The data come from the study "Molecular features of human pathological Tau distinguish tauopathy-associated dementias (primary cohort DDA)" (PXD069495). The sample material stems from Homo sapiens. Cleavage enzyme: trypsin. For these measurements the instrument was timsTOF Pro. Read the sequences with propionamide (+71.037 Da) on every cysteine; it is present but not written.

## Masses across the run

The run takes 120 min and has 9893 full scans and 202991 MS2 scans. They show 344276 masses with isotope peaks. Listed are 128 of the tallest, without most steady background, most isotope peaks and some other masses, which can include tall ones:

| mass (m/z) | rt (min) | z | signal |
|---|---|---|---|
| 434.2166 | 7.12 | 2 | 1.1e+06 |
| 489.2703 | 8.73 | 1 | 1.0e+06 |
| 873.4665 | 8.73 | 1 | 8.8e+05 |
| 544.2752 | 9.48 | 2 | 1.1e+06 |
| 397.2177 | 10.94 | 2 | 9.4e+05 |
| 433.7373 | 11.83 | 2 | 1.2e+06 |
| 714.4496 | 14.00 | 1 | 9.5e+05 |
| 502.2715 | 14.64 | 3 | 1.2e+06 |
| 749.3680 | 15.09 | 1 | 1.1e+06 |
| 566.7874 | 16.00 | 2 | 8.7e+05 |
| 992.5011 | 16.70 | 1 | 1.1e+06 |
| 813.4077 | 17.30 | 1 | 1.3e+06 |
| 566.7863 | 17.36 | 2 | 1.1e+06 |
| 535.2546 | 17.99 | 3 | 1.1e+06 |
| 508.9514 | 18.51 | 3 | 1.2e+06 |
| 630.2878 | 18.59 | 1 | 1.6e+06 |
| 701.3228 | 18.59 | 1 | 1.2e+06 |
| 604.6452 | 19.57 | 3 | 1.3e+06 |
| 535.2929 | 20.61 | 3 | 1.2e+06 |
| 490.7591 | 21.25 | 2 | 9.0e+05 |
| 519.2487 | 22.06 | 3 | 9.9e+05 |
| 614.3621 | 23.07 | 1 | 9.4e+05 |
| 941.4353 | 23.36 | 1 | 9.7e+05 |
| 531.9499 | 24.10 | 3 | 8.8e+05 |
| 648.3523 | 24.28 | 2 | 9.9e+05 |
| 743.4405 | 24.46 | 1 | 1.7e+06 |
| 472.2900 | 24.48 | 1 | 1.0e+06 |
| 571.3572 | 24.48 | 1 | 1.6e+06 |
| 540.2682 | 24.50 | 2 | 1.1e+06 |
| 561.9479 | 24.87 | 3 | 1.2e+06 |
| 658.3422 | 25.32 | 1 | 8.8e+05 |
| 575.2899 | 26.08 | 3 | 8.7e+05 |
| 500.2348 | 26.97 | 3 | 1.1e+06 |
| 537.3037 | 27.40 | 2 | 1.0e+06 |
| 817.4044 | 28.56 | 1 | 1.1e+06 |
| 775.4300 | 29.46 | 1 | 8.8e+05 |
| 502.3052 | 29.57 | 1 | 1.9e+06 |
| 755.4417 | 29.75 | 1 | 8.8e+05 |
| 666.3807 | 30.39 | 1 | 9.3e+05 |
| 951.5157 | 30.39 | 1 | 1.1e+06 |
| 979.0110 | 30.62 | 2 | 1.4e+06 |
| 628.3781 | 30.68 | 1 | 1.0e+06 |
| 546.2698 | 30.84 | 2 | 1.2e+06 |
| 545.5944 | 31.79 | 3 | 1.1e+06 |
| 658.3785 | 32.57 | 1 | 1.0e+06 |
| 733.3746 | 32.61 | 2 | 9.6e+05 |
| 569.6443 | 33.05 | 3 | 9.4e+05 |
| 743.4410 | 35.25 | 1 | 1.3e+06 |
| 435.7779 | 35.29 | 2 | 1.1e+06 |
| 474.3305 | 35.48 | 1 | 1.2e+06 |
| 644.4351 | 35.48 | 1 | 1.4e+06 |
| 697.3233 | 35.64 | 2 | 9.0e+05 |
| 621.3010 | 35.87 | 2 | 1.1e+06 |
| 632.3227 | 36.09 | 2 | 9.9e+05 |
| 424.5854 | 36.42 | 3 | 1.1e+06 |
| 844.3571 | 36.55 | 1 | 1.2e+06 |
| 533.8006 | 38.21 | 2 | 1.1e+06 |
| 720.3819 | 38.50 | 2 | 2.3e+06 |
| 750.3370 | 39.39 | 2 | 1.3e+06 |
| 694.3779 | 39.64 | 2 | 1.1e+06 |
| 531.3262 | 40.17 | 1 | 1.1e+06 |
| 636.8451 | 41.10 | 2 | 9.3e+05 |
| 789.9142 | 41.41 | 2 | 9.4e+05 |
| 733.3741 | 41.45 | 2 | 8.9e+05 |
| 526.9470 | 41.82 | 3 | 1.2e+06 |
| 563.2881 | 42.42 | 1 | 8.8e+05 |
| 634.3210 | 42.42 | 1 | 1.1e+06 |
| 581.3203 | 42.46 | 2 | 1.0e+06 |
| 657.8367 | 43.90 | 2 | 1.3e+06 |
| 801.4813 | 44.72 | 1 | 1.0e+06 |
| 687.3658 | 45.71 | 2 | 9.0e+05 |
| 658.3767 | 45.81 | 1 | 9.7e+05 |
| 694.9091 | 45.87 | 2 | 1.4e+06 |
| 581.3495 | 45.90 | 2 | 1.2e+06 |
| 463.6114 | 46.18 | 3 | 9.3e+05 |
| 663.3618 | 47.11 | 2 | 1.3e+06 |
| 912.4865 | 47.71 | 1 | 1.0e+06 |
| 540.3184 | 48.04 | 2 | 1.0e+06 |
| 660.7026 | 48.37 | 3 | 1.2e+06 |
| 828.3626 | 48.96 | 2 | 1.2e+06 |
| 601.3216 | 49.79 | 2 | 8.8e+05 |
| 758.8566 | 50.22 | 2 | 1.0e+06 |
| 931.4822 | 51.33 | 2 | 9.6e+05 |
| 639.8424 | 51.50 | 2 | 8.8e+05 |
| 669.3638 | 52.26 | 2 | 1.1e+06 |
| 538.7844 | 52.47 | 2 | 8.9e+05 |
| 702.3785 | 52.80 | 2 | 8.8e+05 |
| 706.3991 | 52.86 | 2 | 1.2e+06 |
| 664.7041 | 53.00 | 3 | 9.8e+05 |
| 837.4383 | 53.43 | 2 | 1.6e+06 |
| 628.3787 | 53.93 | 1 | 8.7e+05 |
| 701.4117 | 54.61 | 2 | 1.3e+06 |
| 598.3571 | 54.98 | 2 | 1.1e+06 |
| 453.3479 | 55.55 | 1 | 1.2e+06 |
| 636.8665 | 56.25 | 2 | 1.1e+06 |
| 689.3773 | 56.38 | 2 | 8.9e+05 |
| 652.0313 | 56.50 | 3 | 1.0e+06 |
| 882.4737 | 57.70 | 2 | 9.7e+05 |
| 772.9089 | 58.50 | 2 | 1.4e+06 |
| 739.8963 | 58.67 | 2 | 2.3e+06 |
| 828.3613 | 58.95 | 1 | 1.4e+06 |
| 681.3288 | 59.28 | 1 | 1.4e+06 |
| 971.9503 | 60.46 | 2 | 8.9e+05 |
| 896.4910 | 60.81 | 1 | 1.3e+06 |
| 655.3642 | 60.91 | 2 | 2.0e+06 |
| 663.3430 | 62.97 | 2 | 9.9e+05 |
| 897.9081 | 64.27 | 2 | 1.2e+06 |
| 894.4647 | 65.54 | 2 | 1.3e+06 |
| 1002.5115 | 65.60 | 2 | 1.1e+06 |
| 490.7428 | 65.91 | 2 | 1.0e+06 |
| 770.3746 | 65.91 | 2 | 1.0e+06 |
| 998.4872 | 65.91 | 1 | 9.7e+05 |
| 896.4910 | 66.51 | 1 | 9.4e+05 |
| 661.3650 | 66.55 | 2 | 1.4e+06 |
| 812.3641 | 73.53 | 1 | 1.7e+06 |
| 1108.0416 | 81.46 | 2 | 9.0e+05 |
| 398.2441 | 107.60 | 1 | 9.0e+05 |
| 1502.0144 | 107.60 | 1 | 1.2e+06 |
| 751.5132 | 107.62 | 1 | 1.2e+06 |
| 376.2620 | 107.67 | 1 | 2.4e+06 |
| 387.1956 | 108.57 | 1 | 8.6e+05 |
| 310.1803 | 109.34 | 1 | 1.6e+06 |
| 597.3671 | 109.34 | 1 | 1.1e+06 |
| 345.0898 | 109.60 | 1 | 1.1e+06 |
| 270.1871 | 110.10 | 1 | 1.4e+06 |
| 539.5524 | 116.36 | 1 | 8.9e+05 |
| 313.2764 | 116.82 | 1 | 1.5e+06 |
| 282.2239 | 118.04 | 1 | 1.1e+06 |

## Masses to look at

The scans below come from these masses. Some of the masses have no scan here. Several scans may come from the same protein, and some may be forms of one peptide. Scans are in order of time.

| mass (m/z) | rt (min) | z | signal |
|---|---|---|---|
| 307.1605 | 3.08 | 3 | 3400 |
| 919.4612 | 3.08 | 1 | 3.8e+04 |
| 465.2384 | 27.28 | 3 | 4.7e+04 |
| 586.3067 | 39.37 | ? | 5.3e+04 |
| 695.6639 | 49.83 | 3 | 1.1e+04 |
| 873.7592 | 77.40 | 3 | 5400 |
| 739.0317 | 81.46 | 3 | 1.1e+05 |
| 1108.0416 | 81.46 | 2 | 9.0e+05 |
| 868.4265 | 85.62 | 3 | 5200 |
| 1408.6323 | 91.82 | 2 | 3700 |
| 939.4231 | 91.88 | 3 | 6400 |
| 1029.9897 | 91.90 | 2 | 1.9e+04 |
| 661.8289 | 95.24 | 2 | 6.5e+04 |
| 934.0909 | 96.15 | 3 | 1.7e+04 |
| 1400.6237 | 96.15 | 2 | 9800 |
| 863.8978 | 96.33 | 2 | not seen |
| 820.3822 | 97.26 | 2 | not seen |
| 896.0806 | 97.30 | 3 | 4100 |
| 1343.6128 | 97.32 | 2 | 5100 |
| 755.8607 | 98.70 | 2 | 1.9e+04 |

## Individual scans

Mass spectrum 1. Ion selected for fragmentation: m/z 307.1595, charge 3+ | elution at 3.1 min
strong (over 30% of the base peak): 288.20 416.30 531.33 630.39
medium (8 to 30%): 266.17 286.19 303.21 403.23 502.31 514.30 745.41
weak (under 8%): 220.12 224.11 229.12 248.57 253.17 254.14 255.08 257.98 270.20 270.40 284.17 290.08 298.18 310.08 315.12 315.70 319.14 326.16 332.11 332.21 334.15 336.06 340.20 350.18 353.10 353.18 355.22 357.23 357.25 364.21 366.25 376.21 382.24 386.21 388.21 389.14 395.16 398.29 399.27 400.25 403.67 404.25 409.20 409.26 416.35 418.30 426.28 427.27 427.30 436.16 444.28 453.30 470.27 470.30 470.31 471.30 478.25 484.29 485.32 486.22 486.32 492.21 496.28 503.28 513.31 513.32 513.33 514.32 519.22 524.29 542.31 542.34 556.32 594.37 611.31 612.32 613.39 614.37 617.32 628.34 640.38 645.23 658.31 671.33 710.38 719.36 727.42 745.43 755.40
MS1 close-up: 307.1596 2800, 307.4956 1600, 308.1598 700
Assigned peaks: 229.12 (DI internal), 266.17 (y4++), 270.20 (IR internal), 286.19 (y2-NH3), 290.08 (b2), 303.21 (y2), 315.70 (y5++), 364.21 (y6-H2O++), 389.14 (b3), 399.27 (y3-NH3), 416.30 (y3), 484.29 (VDIR internal), 513.32 (y4-H2O), 514.30 (y4-NH3), 531.33 (y4), 630.39 (y5), 727.42 (y6-H2O), 745.43 (y6)
Sequence: CDVDIRK
Probability correct: 99%
Other candidates: none in contention
From: Actin, cytoplasmic 1 (ACTB, P60709) (or a close relative)

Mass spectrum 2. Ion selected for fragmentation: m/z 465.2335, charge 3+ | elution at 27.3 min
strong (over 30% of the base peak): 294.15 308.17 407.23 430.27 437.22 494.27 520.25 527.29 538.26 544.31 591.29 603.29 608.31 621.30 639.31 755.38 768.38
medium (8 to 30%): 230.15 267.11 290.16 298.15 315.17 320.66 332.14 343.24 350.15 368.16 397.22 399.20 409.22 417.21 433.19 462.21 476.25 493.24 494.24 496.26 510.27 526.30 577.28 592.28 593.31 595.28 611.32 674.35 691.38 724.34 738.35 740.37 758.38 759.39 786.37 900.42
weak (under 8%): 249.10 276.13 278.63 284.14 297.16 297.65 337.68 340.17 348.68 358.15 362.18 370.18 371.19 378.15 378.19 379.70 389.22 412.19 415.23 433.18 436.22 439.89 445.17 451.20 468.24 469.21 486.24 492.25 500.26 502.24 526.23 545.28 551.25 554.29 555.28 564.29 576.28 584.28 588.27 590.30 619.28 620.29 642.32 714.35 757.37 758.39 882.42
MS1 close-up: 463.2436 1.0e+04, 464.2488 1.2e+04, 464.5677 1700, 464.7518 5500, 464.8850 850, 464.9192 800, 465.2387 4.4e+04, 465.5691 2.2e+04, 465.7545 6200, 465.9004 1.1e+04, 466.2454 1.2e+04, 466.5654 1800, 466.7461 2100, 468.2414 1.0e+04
Assigned peaks: 230.15 (y2-CH4SO), 249.10 (HE-H2O internal), 267.11 (HE internal), 290.16 (b3-H2O), 294.15 (y2), 297.16 (NSI-H2O internal), 308.17 (b3), 315.17 (NSI internal), 343.24 (y3-CH4SO), 350.15 (HET-H2O internal), 368.16 (HET internal), 378.19 (y6++), 407.23 (y3), 409.22 (a4), 430.27 (y4-CH4SO), 437.22 (b4), 462.21 (NSIM[Oxidation] internal), 469.21 (HETT internal), 476.25 (y4-H2O), 494.24 (b9++), 494.27 (y4), 510.27 (a5), 520.25 (b5-H2O), 538.26 (b5), 544.31 (y5-CH4SO), 590.30 (y5-H2O), 591.29 (y5-NH3), 603.29 (y10-H2O++), 608.31 (y5), 611.32 (a6), 621.30 (b6-H2O), 639.31 (b6), 691.38 (y6-CH4SO), 738.35 (y6-NH3), 755.38 (y6), 768.38 (b7-H2O), 786.37 (b7), 882.42 (b8-H2O), 900.42 (b8)
Sequence: GIHETTFNSIM[Oxidation]K
Probability correct: 99%
Other candidates: none in contention
From: Actin, cytoplasmic 1 (ACTB, P60709) (or a close relative)

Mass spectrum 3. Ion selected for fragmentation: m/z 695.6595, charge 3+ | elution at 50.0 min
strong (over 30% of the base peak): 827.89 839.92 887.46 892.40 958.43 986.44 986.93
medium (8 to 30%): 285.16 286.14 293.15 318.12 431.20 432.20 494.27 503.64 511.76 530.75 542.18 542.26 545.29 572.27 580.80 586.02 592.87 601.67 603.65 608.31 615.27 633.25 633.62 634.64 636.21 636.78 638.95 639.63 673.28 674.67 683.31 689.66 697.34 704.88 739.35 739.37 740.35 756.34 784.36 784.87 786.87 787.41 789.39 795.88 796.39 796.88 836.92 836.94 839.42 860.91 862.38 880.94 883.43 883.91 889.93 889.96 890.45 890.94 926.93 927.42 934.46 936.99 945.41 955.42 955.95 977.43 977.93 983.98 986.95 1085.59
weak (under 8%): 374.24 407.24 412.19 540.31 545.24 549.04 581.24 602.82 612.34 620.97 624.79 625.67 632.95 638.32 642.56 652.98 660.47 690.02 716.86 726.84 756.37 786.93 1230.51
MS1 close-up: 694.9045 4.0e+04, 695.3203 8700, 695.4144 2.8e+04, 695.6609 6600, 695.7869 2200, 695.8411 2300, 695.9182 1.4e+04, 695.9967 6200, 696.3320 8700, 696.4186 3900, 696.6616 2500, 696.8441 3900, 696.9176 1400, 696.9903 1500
Compared with scan 2, the neutral mass is about 691.28 Da heavier. Recurring here: scan 2's y3, y4 and y5.
Assigned peaks: 407.24 (y3), 431.20 (b4), 494.27 (y4), 608.31 (y5), 615.27 (b11++), 638.95 (y16+++), 689.66 (precursor-H2O+++), 697.34 (y12++), 784.36 (y13++), 784.87 (y13++ 13C), 795.88 (y14-CH4SO++), 796.39 (y14-CH4SO++ 13C), 827.89 (y14++), 862.38 (b8), 892.40 (y15++), 977.43 (y17-H2O++), 977.93 (y17-NH3++), 986.44 (y17++)
Sequence: LGMESCGIHETTFNSIM[Oxidation]K
Probability correct: 99%
Other candidates: none in contention
From: Actin, cytoplasmic 1 (ACTB, P60709) (or a close relative)

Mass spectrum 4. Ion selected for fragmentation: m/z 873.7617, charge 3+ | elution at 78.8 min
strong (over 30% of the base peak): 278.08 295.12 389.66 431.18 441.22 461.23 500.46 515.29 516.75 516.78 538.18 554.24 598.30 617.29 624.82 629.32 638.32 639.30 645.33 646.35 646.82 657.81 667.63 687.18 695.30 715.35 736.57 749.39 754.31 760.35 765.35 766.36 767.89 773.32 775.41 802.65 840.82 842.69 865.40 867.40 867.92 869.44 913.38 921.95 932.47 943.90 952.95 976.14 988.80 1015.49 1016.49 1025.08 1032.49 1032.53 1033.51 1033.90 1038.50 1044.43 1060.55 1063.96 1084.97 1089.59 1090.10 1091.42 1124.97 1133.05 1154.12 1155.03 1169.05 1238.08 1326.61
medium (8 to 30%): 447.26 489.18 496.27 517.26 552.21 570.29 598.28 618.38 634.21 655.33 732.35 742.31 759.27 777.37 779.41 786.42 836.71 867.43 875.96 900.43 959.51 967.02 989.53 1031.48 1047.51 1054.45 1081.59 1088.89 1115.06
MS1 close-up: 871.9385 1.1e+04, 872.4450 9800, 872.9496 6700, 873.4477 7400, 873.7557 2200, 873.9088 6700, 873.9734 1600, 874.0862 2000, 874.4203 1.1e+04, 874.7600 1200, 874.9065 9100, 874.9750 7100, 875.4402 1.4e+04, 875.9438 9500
Assigned peaks: -
Sequence: not identified

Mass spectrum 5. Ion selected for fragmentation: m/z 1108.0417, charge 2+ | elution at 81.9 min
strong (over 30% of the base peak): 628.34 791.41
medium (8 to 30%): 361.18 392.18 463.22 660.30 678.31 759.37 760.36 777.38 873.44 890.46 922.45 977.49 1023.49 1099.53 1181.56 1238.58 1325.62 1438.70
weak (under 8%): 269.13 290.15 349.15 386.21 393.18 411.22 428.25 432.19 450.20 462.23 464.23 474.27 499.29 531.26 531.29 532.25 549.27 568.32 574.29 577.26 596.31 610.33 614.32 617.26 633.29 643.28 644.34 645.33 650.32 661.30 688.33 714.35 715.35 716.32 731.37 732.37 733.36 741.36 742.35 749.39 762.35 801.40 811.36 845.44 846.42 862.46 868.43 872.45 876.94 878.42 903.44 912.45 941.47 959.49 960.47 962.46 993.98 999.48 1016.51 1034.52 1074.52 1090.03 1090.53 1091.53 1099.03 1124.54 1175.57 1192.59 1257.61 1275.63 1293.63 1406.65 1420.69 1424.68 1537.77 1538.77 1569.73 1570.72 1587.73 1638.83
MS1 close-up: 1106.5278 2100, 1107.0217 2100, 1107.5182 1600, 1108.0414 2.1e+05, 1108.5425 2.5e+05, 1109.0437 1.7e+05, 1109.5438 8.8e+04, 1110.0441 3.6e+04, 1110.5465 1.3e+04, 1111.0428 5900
Assigned peaks: 290.15 (y2), 349.15 (YAN internal), 361.18 (y3), 386.21 (ANTV internal), 392.18 (b3), 428.25 (NTVL internal), 450.20 (YANT internal), 462.23 (LYAN internal), 463.22 (b4), 474.27 (y4), 531.29 (y5), 549.27 (a5), 577.26 (b5), 610.33 (y6-H2O), 628.34 (y6), 650.32 (a6), 660.30 (b6-H2O), 678.31 (b6), 749.39 (a7), 759.37 (b7-H2O), 777.38 (b7), 791.41 (y7), 862.46 (a8), 868.43 (y17-NH3++), 872.45 (b8-H2O), 873.44 (b8-NH3), 876.94 (y17++), 890.46 (b8), 903.44 (y18-H2O++), 912.45 (y18++), 922.45 (y8), 959.49 (b9-H2O), 960.47 (b9-NH3), 977.49 (b9), 993.98 (y19++), 1016.51 (b10-H2O), 1023.49 (y9), 1034.52 (b10), 1074.52 (b11-NH3), 1091.53 (b11), 1099.03 (precursor-H2O++), 1099.53 (precursor-NH3++), 1124.54 (y10), 1175.57 (b12-NH3), 1181.56 (y11), 1192.59 (b12), 1238.58 (y12), 1275.63 (b13-H2O), 1293.63 (b13), 1325.62 (y13), 1406.65 (b14-H2O), 1420.69 (y14-H2O), 1424.68 (b14), 1438.70 (y14), 1537.77 (y15), 1538.77 (y15 13C), 1569.73 (b15-H2O), 1570.72 (b15-NH3), 1587.73 (b15), 1638.83 (y16)
Sequence: DLYANTVLSGGTTMYPGIADR
Probability correct: 99%
Other candidates: none in contention
From: Actin, cytoplasmic 1 (ACTB, P60709) (or a close relative)

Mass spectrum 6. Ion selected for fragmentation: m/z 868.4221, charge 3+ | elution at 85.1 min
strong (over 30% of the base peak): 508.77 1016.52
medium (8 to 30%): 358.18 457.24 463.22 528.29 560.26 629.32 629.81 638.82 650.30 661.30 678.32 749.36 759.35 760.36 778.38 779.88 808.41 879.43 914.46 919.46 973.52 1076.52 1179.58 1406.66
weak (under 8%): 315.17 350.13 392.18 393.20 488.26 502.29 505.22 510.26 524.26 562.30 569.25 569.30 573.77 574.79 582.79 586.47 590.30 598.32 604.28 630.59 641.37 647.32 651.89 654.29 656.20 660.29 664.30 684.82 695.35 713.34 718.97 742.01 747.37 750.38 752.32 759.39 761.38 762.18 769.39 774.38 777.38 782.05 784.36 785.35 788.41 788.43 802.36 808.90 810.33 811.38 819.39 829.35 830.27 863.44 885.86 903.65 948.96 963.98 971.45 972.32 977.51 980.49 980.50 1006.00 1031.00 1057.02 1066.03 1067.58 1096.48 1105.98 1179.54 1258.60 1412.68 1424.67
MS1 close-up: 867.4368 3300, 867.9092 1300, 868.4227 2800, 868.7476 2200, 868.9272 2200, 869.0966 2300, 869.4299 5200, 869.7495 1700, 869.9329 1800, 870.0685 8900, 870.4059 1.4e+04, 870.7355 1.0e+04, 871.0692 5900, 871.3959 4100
Relative to scan 5, the neutral mass is about 388.18 Da heavier. Shared peaks include that scan's b3, b4, b6, b7, b9 and b14. Shifted by that mass: that scan's y3 to 749.36 (y6 here), y5 to 919.46 (y8 here), y6 to 1016.52 (y9 here), y7 to 1179.58 (y10 here).
Assigned peaks: 315.17 (NTV internal), 392.18 (b3), 457.24 (IADR[Deamidated] internal), 463.22 (b4), 508.77 (y9++), 590.30 (y10++), 660.29 (b6-H2O), 661.30 (y5-NH3), 678.32 (b6), 749.36 (y6), 759.35 (b7-H2O), 760.36 (b7-NH3), 777.38 (b7), 919.46 (y8), 977.51 (b9), 1016.52 (y9), 1179.54 (y22-NH3++), 1179.58 (y10), 1406.66 (b14-H2O), 1424.67 (b14)
Sequence: DLYANTVLSGGTTMYPGIADR[Deamidated]MQK
Probability correct: 65%
Other candidates: none in contention
From: Actin, cytoplasmic 1 (ACTB, P60709) (or a close relative), if the peptide is right

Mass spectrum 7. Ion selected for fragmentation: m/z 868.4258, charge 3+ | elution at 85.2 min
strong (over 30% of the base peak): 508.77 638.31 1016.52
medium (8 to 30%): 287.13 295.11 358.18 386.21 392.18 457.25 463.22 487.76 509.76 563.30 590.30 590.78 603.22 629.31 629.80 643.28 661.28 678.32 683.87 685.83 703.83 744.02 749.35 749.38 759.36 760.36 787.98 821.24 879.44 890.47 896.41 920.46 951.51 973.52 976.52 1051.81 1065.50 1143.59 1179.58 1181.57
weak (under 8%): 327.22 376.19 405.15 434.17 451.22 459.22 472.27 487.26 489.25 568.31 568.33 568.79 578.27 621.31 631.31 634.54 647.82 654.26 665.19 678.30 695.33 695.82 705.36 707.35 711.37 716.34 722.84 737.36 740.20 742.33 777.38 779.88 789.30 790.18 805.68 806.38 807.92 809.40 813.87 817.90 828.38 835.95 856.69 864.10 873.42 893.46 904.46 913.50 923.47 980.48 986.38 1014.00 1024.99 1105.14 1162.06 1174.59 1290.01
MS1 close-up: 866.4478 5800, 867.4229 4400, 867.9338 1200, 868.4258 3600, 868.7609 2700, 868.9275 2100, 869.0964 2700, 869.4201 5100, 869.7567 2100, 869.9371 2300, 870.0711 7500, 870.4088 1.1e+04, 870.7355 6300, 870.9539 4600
Assigned peaks: 287.13 (ANT internal), 386.21 (ANTV internal), 392.18 (b3), 451.22 (y8-H2O++), 463.22 (b4), 508.77 (y9++), 563.30 (y4), 590.30 (y10++), 661.28 (b6-NH3), 678.32 (b6), 749.35 (y6), 749.38 (a7), 759.36 (b7-H2O), 760.36 (b7-NH3), 777.38 (b7), 813.87 (y15++), 873.42 (b8-NH3), 890.47 (b8), 1014.00 (y19++), 1016.52 (y9), 1174.59 (b12-H2O), 1179.58 (y10)
Sequence: DLYANTVLSGGTTMYPGIADR[Deamidated]MQK
Probability correct: 45%
Other candidates: DLYANTVLSGGTTMYPGIADRMQ[Deamidated]K 30%
These differ only in where the modification sits.
From: Actin, cytoplasmic 1 (ACTB, P60709) (or a close relative), if the peptide is right

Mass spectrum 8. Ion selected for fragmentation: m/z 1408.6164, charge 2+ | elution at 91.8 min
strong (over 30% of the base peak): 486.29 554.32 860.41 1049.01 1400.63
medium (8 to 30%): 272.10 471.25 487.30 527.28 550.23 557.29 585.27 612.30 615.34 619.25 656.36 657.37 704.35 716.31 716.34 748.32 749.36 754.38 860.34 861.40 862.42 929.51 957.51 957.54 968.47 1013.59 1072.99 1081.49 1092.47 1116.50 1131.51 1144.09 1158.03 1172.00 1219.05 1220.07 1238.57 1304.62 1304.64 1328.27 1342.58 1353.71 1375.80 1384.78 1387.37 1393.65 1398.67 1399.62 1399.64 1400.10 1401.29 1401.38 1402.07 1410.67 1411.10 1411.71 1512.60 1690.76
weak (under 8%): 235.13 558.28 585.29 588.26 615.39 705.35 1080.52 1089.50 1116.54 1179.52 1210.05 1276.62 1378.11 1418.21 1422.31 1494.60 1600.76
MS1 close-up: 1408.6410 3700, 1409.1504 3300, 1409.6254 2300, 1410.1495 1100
Assigned peaks: 272.10 (b2), 585.27 (b5), 748.32 (y6), 860.41 (b7), 861.40 (y7), 1092.47 (y9), 1116.50 (y19++), 1179.52 (y10), 1210.05 (b21-NH3++), 1276.62 (a11), 1304.64 (b11), 1342.58 (b23++), 1399.62 (precursor-H2O++), 1400.10 (precursor-NH3++), 1494.60 (y13-H2O), 1512.60 (y13)
Sequence: CPEALFQPSFLGM[Oxidation]ESCGIHETTFN
Probability correct: 70%
Other candidates: none in contention
From: Actin, cytoplasmic 1 (ACTB, P60709) (or a close relative), if the peptide is right

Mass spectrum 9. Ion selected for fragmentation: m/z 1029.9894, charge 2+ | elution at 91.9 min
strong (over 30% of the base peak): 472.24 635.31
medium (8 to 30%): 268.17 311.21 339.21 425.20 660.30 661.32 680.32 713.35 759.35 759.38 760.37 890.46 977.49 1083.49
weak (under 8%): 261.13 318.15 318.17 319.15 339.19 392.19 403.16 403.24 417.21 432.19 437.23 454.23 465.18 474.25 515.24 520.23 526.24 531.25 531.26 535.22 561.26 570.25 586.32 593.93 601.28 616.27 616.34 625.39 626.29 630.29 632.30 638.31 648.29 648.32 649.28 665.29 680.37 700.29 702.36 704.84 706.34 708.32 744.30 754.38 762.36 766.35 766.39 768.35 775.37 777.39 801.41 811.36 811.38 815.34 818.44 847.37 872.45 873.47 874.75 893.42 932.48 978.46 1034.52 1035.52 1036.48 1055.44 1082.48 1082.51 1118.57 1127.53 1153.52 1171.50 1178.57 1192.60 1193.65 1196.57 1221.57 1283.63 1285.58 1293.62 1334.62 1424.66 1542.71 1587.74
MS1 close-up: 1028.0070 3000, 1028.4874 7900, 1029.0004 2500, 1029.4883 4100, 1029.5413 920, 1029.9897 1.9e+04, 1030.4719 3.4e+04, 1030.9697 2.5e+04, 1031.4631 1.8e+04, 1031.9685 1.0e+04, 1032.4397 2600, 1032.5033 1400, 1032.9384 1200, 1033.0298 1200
Compared with scan 5, the neutral mass is about 156.10 Da lighter. Shared peaks include that scan's b7, b8, b9, b10, b12, b13, b14 and b15. Moved by the same mass: scan 5's y4 to 318.17 (y3 here), y6 to 472.24 (y5 here), y7 to 635.31 (y6 here), y8 to 766.35 (y7 here), y12 to 1082.48 (y11 here).
Assigned peaks: 268.17 (PGI internal), 318.15 (YPG internal), 318.17 (y3), 339.21 (PGIA internal), 392.19 (b3), 454.23 (y5-H2O), 472.24 (y5), 635.31 (y6), 660.30 (b6-H2O), 759.38 (b7-H2O), 766.35 (y7), 777.39 (b7), 872.45 (b8-H2O), 890.46 (b8), 977.49 (b9), 1034.52 (b10), 1082.48 (y11), 1192.60 (b12), 1293.62 (b13), 1424.66 (b14), 1587.74 (b15)
Sequence: DLYANTVLSGGTTMYPGIAD
Probability correct: 99%
Other candidates: none in contention
From: Actin, cytoplasmic 1 (ACTB, P60709) (or a close relative)

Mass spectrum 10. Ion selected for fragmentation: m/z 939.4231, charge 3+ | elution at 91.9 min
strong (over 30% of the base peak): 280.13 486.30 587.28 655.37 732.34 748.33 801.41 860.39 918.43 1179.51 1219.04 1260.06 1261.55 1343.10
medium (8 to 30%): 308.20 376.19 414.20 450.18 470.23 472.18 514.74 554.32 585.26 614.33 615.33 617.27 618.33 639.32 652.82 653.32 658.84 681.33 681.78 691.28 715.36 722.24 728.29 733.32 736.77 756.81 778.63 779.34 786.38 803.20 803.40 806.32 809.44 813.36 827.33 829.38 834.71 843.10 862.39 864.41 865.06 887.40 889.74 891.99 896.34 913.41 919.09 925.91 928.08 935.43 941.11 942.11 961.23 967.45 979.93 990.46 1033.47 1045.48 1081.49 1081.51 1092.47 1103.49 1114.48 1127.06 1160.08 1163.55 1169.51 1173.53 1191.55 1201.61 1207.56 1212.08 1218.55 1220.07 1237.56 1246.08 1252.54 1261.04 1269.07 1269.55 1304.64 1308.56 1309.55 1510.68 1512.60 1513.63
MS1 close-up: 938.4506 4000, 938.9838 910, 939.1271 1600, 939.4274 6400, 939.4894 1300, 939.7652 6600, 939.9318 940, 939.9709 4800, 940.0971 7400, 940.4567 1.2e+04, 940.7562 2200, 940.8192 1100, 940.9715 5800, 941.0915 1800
Assigned peaks: 280.13 (y2), 472.18 (b4), 585.26 (b5), 728.29 (y12++), 732.34 (b6), 748.33 (y6), 756.81 (y13++), 813.36 (y14++), 860.39 (b7), 918.43 (y8), 1092.47 (y9), 1103.49 (b19++), 1163.55 (a10), 1173.53 (b10-H2O), 1179.51 (y10), 1191.55 (b10), 1218.55 (b21++), 1219.04 (b21++ 13C), 1260.06 (b22-H2O++), 1269.07 (b22++), 1304.64 (b11), 1308.56 (y11), 1309.55 (y11 13C), 1512.60 (y13)
Sequence: CPEALFQPSFLGM[Oxidation]ESCGIHETTFN
Probability correct: 99%
Other candidates: none in contention
From: Actin, cytoplasmic 1 (ACTB, P60709) (or a close relative)

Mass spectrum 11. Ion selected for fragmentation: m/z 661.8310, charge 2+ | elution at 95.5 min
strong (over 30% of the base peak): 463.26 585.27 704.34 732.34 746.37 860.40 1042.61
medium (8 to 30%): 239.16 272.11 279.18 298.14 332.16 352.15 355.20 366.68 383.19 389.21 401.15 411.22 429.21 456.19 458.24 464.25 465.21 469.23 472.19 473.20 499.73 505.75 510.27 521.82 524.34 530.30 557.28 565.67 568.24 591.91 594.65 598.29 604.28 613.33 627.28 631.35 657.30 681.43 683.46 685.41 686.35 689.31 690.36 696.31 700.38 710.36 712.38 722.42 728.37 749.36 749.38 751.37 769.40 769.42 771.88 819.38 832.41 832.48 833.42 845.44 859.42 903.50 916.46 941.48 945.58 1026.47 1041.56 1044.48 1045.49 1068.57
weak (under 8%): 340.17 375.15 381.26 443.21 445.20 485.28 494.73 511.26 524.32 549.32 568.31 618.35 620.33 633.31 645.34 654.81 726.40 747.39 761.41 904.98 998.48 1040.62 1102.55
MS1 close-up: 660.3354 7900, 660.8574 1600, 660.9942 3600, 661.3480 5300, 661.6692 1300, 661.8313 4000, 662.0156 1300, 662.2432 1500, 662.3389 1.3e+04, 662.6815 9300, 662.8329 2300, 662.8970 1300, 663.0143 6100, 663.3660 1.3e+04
Assigned peaks: 272.11 (b2), 279.18 (y2), 298.14 (PEA internal), 401.15 (b3), 411.22 (PEAI internal), 463.26 (y4), 472.19 (b4), 557.28 (a5), 585.27 (b5), 686.35 (PEAIFQ internal), 704.34 (a6), 732.34 (b6), 860.40 (b7), 1026.47 (b9-H2O), 1044.48 (b9), 1045.49 (b9 13C)
Sequence: CPEAIFQPSFL
Probability correct: 50%
Other candidates: CPEALFQPSFL 50%
The sequence fits with Ile and with Leu.
From: Actin, cytoplasmic 1 (ACTB, P60709) (or a close relative)

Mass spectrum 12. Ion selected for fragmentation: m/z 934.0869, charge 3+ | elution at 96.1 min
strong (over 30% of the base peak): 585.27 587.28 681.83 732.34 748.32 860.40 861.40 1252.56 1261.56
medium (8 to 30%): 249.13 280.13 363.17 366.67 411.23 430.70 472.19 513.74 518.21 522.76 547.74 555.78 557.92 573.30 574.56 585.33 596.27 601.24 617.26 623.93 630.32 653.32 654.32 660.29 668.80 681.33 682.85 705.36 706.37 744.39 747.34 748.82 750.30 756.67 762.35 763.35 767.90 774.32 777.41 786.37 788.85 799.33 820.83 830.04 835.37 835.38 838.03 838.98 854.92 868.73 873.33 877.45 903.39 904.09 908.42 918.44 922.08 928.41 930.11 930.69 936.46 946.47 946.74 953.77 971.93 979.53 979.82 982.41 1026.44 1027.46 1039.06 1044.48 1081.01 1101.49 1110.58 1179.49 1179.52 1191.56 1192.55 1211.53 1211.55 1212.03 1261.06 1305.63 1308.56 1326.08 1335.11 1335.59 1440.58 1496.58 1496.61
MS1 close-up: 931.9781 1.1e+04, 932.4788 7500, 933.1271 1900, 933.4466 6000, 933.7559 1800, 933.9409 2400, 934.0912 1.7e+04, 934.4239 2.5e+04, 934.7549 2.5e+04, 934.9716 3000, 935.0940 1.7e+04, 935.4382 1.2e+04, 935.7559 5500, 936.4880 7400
Relative to scan 10, the neutral mass is about 16.01 Da lighter. Recurring here: that scan's b6, b7, b10, y2, y6, y8, y10 and y11. Shifted by that mass, divided by the ion's charge: scan 10's b22++ to 1261.06, y13 to 1496.61, y13++ to 748.82.
Assigned peaks: 280.13 (y2), 363.17 (y3-H2O), 411.23 (PEAL internal), 472.19 (b4), 585.27 (b5), 732.34 (b6), 748.32 (y6), 748.82 (y13++), 860.40 (b7), 861.40 (y7), 918.44 (y8), 928.41 (precursor-NH3+++), 1026.44 (y18-NH3++), 1027.46 (b9-NH3), 1044.48 (b9), 1179.52 (y10), 1191.56 (b10), 1252.56 (b22-NH3++), 1261.06 (b22++), 1308.56 (y11), 1326.08 (b23-NH3++), 1496.61 (y13)
Sequence: CPEALFQPSFLGMESCGIHETTFN
Probability correct: 99%
Other candidates: none in contention
From: Actin, cytoplasmic 1 (ACTB, P60709) (or a close relative)

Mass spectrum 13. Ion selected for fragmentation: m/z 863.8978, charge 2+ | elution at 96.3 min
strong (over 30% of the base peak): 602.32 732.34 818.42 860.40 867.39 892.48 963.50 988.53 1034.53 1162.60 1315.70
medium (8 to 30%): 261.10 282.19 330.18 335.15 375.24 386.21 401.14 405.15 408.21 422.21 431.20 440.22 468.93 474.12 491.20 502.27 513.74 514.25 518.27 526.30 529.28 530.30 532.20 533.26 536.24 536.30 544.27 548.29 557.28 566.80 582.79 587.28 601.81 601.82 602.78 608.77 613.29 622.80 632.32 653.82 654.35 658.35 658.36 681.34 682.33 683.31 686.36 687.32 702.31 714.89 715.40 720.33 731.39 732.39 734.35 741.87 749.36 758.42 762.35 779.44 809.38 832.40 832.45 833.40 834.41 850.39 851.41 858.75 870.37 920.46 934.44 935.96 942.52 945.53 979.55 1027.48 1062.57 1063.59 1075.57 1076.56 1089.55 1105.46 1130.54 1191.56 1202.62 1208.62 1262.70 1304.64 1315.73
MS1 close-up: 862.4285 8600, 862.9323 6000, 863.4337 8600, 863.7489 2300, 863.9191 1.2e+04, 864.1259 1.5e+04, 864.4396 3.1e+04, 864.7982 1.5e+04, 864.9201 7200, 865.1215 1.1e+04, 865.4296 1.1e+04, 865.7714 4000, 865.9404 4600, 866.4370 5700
Against scan 12, this peptide measures about 1073.46 Da lighter. Shared peaks include scan 12's b6, b7 and b10.
Assigned peaks: 401.14 (b3), 405.15 (y4-H2O), 536.24 (y5), 683.31 (y6), 732.34 (b6), 832.40 (a7), 860.40 (b7), 867.39 (y8), 1191.56 (b10), 1304.64 (b11)
Sequence: CPEALFQPSFLGMES
Probability correct: 70%
Other candidates: none in contention
From: Actin, cytoplasmic 1 (ACTB, P60709) (or a close relative), if the peptide is right

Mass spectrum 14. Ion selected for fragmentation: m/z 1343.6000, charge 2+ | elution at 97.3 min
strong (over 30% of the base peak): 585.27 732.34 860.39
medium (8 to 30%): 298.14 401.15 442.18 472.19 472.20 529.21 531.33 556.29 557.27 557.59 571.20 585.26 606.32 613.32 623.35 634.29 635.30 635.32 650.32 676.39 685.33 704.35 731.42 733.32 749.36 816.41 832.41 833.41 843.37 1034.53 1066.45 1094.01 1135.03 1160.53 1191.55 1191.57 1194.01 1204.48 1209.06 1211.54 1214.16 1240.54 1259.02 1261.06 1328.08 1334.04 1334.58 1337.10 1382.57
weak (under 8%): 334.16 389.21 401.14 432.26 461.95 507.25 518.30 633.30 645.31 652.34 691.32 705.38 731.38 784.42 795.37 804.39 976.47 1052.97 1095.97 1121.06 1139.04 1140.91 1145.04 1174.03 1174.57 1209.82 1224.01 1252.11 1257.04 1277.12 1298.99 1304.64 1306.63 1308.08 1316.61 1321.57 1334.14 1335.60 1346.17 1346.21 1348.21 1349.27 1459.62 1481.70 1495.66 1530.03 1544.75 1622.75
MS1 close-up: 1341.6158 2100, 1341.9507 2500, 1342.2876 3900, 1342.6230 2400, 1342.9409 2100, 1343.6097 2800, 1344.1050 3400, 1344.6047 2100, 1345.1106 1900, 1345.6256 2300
Against scan 12, this peptide measures about 114.05 Da lighter. The peaks in common include scan 12's b4, b5, b6, b7, b10 and b22++. Moved by the same mass: scan 12's y8 to 804.39 (y7 here), y13 to 1382.57 (y12 here).
Assigned peaks: 401.15 (b3), 472.19 (b4), 585.27 (b5), 634.29 (y5), 704.35 (a6), 732.34 (b6), 804.39 (y7), 843.37 (b7-NH3), 860.39 (b7), 1135.03 (y20-NH3++), 1191.55 (b10), 1261.06 (b22++), 1304.64 (b11), 1334.58 (precursor-H2O++), 1382.57 (y12), 1495.66 (y13)
Sequence: CPEALFQPSFLGMESCGIHETTF
Probability correct: 90%
Other candidates: none in contention
From: Actin, cytoplasmic 1 (ACTB, P60709) (or a close relative)

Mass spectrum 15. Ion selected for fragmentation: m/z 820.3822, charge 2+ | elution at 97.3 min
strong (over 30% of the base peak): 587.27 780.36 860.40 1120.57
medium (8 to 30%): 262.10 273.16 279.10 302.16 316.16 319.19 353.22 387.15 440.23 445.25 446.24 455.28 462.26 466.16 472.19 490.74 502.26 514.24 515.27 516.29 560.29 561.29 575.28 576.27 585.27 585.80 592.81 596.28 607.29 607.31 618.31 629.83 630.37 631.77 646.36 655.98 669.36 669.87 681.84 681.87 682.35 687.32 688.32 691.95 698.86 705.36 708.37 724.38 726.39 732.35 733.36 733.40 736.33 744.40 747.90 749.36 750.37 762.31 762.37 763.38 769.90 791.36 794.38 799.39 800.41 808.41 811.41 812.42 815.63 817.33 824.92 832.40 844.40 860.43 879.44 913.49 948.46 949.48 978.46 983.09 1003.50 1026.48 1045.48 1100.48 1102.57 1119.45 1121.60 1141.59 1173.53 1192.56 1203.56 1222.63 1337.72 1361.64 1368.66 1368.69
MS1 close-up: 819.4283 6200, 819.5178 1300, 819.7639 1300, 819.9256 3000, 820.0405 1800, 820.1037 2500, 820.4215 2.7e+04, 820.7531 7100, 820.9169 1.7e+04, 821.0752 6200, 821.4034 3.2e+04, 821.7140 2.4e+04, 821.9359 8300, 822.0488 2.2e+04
Against scan 14, the neutral mass is about 1046.44 Da lighter. Recurring here: that scan's b4, b5, b6 and b7.
Assigned peaks: 279.10 (y2), 302.16 (LGM internal), 445.25 (PSFL internal), 472.19 (b4), 585.27 (b5), 596.28 (y5), 732.35 (b6), 762.37 (y7-H2O), 780.36 (y7), 860.40 (b7), 1026.48 (b9-H2O), 1173.53 (b10-H2O), 1361.64 (b12), 1368.66 (y12)
Sequence: CPEALFQPSFLGME
Probability correct: 99%
Other candidates: none in contention
From: Actin, cytoplasmic 1 (ACTB, P60709) (or a close relative)

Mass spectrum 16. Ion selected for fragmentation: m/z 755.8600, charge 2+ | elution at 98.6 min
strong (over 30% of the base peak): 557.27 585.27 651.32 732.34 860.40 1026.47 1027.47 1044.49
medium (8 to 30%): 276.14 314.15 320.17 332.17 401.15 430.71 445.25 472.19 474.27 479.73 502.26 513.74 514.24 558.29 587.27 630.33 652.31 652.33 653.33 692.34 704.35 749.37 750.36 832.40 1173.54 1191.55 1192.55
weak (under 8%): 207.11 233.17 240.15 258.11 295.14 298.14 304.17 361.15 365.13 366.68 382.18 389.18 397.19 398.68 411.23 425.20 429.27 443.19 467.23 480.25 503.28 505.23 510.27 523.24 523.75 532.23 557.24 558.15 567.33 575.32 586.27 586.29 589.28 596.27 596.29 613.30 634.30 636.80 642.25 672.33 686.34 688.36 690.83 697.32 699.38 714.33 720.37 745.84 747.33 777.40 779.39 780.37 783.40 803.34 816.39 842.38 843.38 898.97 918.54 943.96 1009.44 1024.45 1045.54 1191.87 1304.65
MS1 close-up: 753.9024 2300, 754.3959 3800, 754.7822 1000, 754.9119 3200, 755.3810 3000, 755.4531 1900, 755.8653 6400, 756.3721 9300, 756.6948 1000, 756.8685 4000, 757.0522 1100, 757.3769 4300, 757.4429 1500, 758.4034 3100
Relative to scan 15, this peptide measures about 129.04 Da lighter. Shared peaks include that scan's b4, b5, b6 and b7. Moved by the same mass: scan 15's y5 to 467.23 (y4 here), y7 to 651.32 (y6 here).
Assigned peaks: 276.14 (FQ internal), 298.14 (PEA internal), 320.17 (y3), 401.15 (b3), 411.23 (PEAL internal), 445.25 (PSFL internal), 467.23 (y4), 472.19 (b4), 585.27 (b5), 651.32 (y6), 704.35 (a6), 714.33 (b6-H2O), 732.34 (b6), 779.39 (y7), 832.40 (a7), 842.38 (b7-H2O), 843.38 (b7-NH3), 860.40 (b7), 1026.47 (b9-H2O), 1027.47 (b9-NH3), 1044.49 (b9), 1173.54 (b10-H2O), 1191.55 (b10), 1192.55 (b10 13C), 1304.65 (b11)
Sequence: CPEALFQPSFLGM
Probability correct: 95%
Other candidates: none in contention
From: Actin, cytoplasmic 1 (ACTB, P60709) (or a close relative)

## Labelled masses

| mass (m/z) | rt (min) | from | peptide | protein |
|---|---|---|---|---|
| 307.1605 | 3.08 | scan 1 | CDVDIRK | ACTB (or a close relative) |
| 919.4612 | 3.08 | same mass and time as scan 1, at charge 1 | CDVDIRK | ACTB (or a close relative) |
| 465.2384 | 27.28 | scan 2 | GIHETTFNSIM[Oxidation]K | ACTB (or a close relative) |
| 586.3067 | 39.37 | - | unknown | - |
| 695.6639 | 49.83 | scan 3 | LGMESCGIHETTFNSIM[Oxidation]K | ACTB (or a close relative) |
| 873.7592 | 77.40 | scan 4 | unknown | - |
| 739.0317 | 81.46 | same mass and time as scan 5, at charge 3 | DLYANTVLSGGTTMYPGIADR | ACTB (or a close relative) |
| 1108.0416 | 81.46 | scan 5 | DLYANTVLSGGTTMYPGIADR | ACTB (or a close relative) |
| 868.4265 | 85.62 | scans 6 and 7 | DLYANTVLSGGTTMYPGIADR[Deamidated]MQK (uncertain) | ACTB (or a close relative), if the peptide is right |
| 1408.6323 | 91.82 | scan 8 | CPEALFQPSFLGM[Oxidation]ESCGIHETTFN (uncertain) | ACTB (or a close relative), if the peptide is right |
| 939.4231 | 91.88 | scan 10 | CPEALFQPSFLGM[Oxidation]ESCGIHETTFN | ACTB (or a close relative) |
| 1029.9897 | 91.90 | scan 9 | DLYANTVLSGGTTMYPGIAD | ACTB (or a close relative) |
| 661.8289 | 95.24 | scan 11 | CPEAIFQPSFL (I or L uncertain) | ACTB (or a close relative) |
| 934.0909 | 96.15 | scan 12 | CPEALFQPSFLGMESCGIHETTFN | ACTB (or a close relative) |
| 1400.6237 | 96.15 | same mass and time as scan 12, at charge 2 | CPEALFQPSFLGMESCGIHETTFN | ACTB (or a close relative) |
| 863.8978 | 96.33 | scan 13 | CPEALFQPSFLGMES (uncertain) | ACTB (or a close relative), if the peptide is right |
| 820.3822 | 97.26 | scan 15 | CPEALFQPSFLGME | ACTB (or a close relative) |
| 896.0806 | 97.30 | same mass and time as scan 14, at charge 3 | CPEALFQPSFLGMESCGIHETTF | ACTB (or a close relative) |
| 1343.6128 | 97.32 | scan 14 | CPEALFQPSFLGMESCGIHETTF | ACTB (or a close relative) |
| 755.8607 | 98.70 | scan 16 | CPEALFQPSFLGM | ACTB (or a close relative) |

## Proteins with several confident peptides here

- Scans 1, 2, 3, 5, 9, 10, 11, 12, 14, 15 and 16: 10 peptides of Actin, cytoplasmic 1 (ACTB, P60709). These scans cover residues 257-312 of its 375 residues. Each could also come from a close relative. Scans 6, 7, 8 and 13 may belong here too.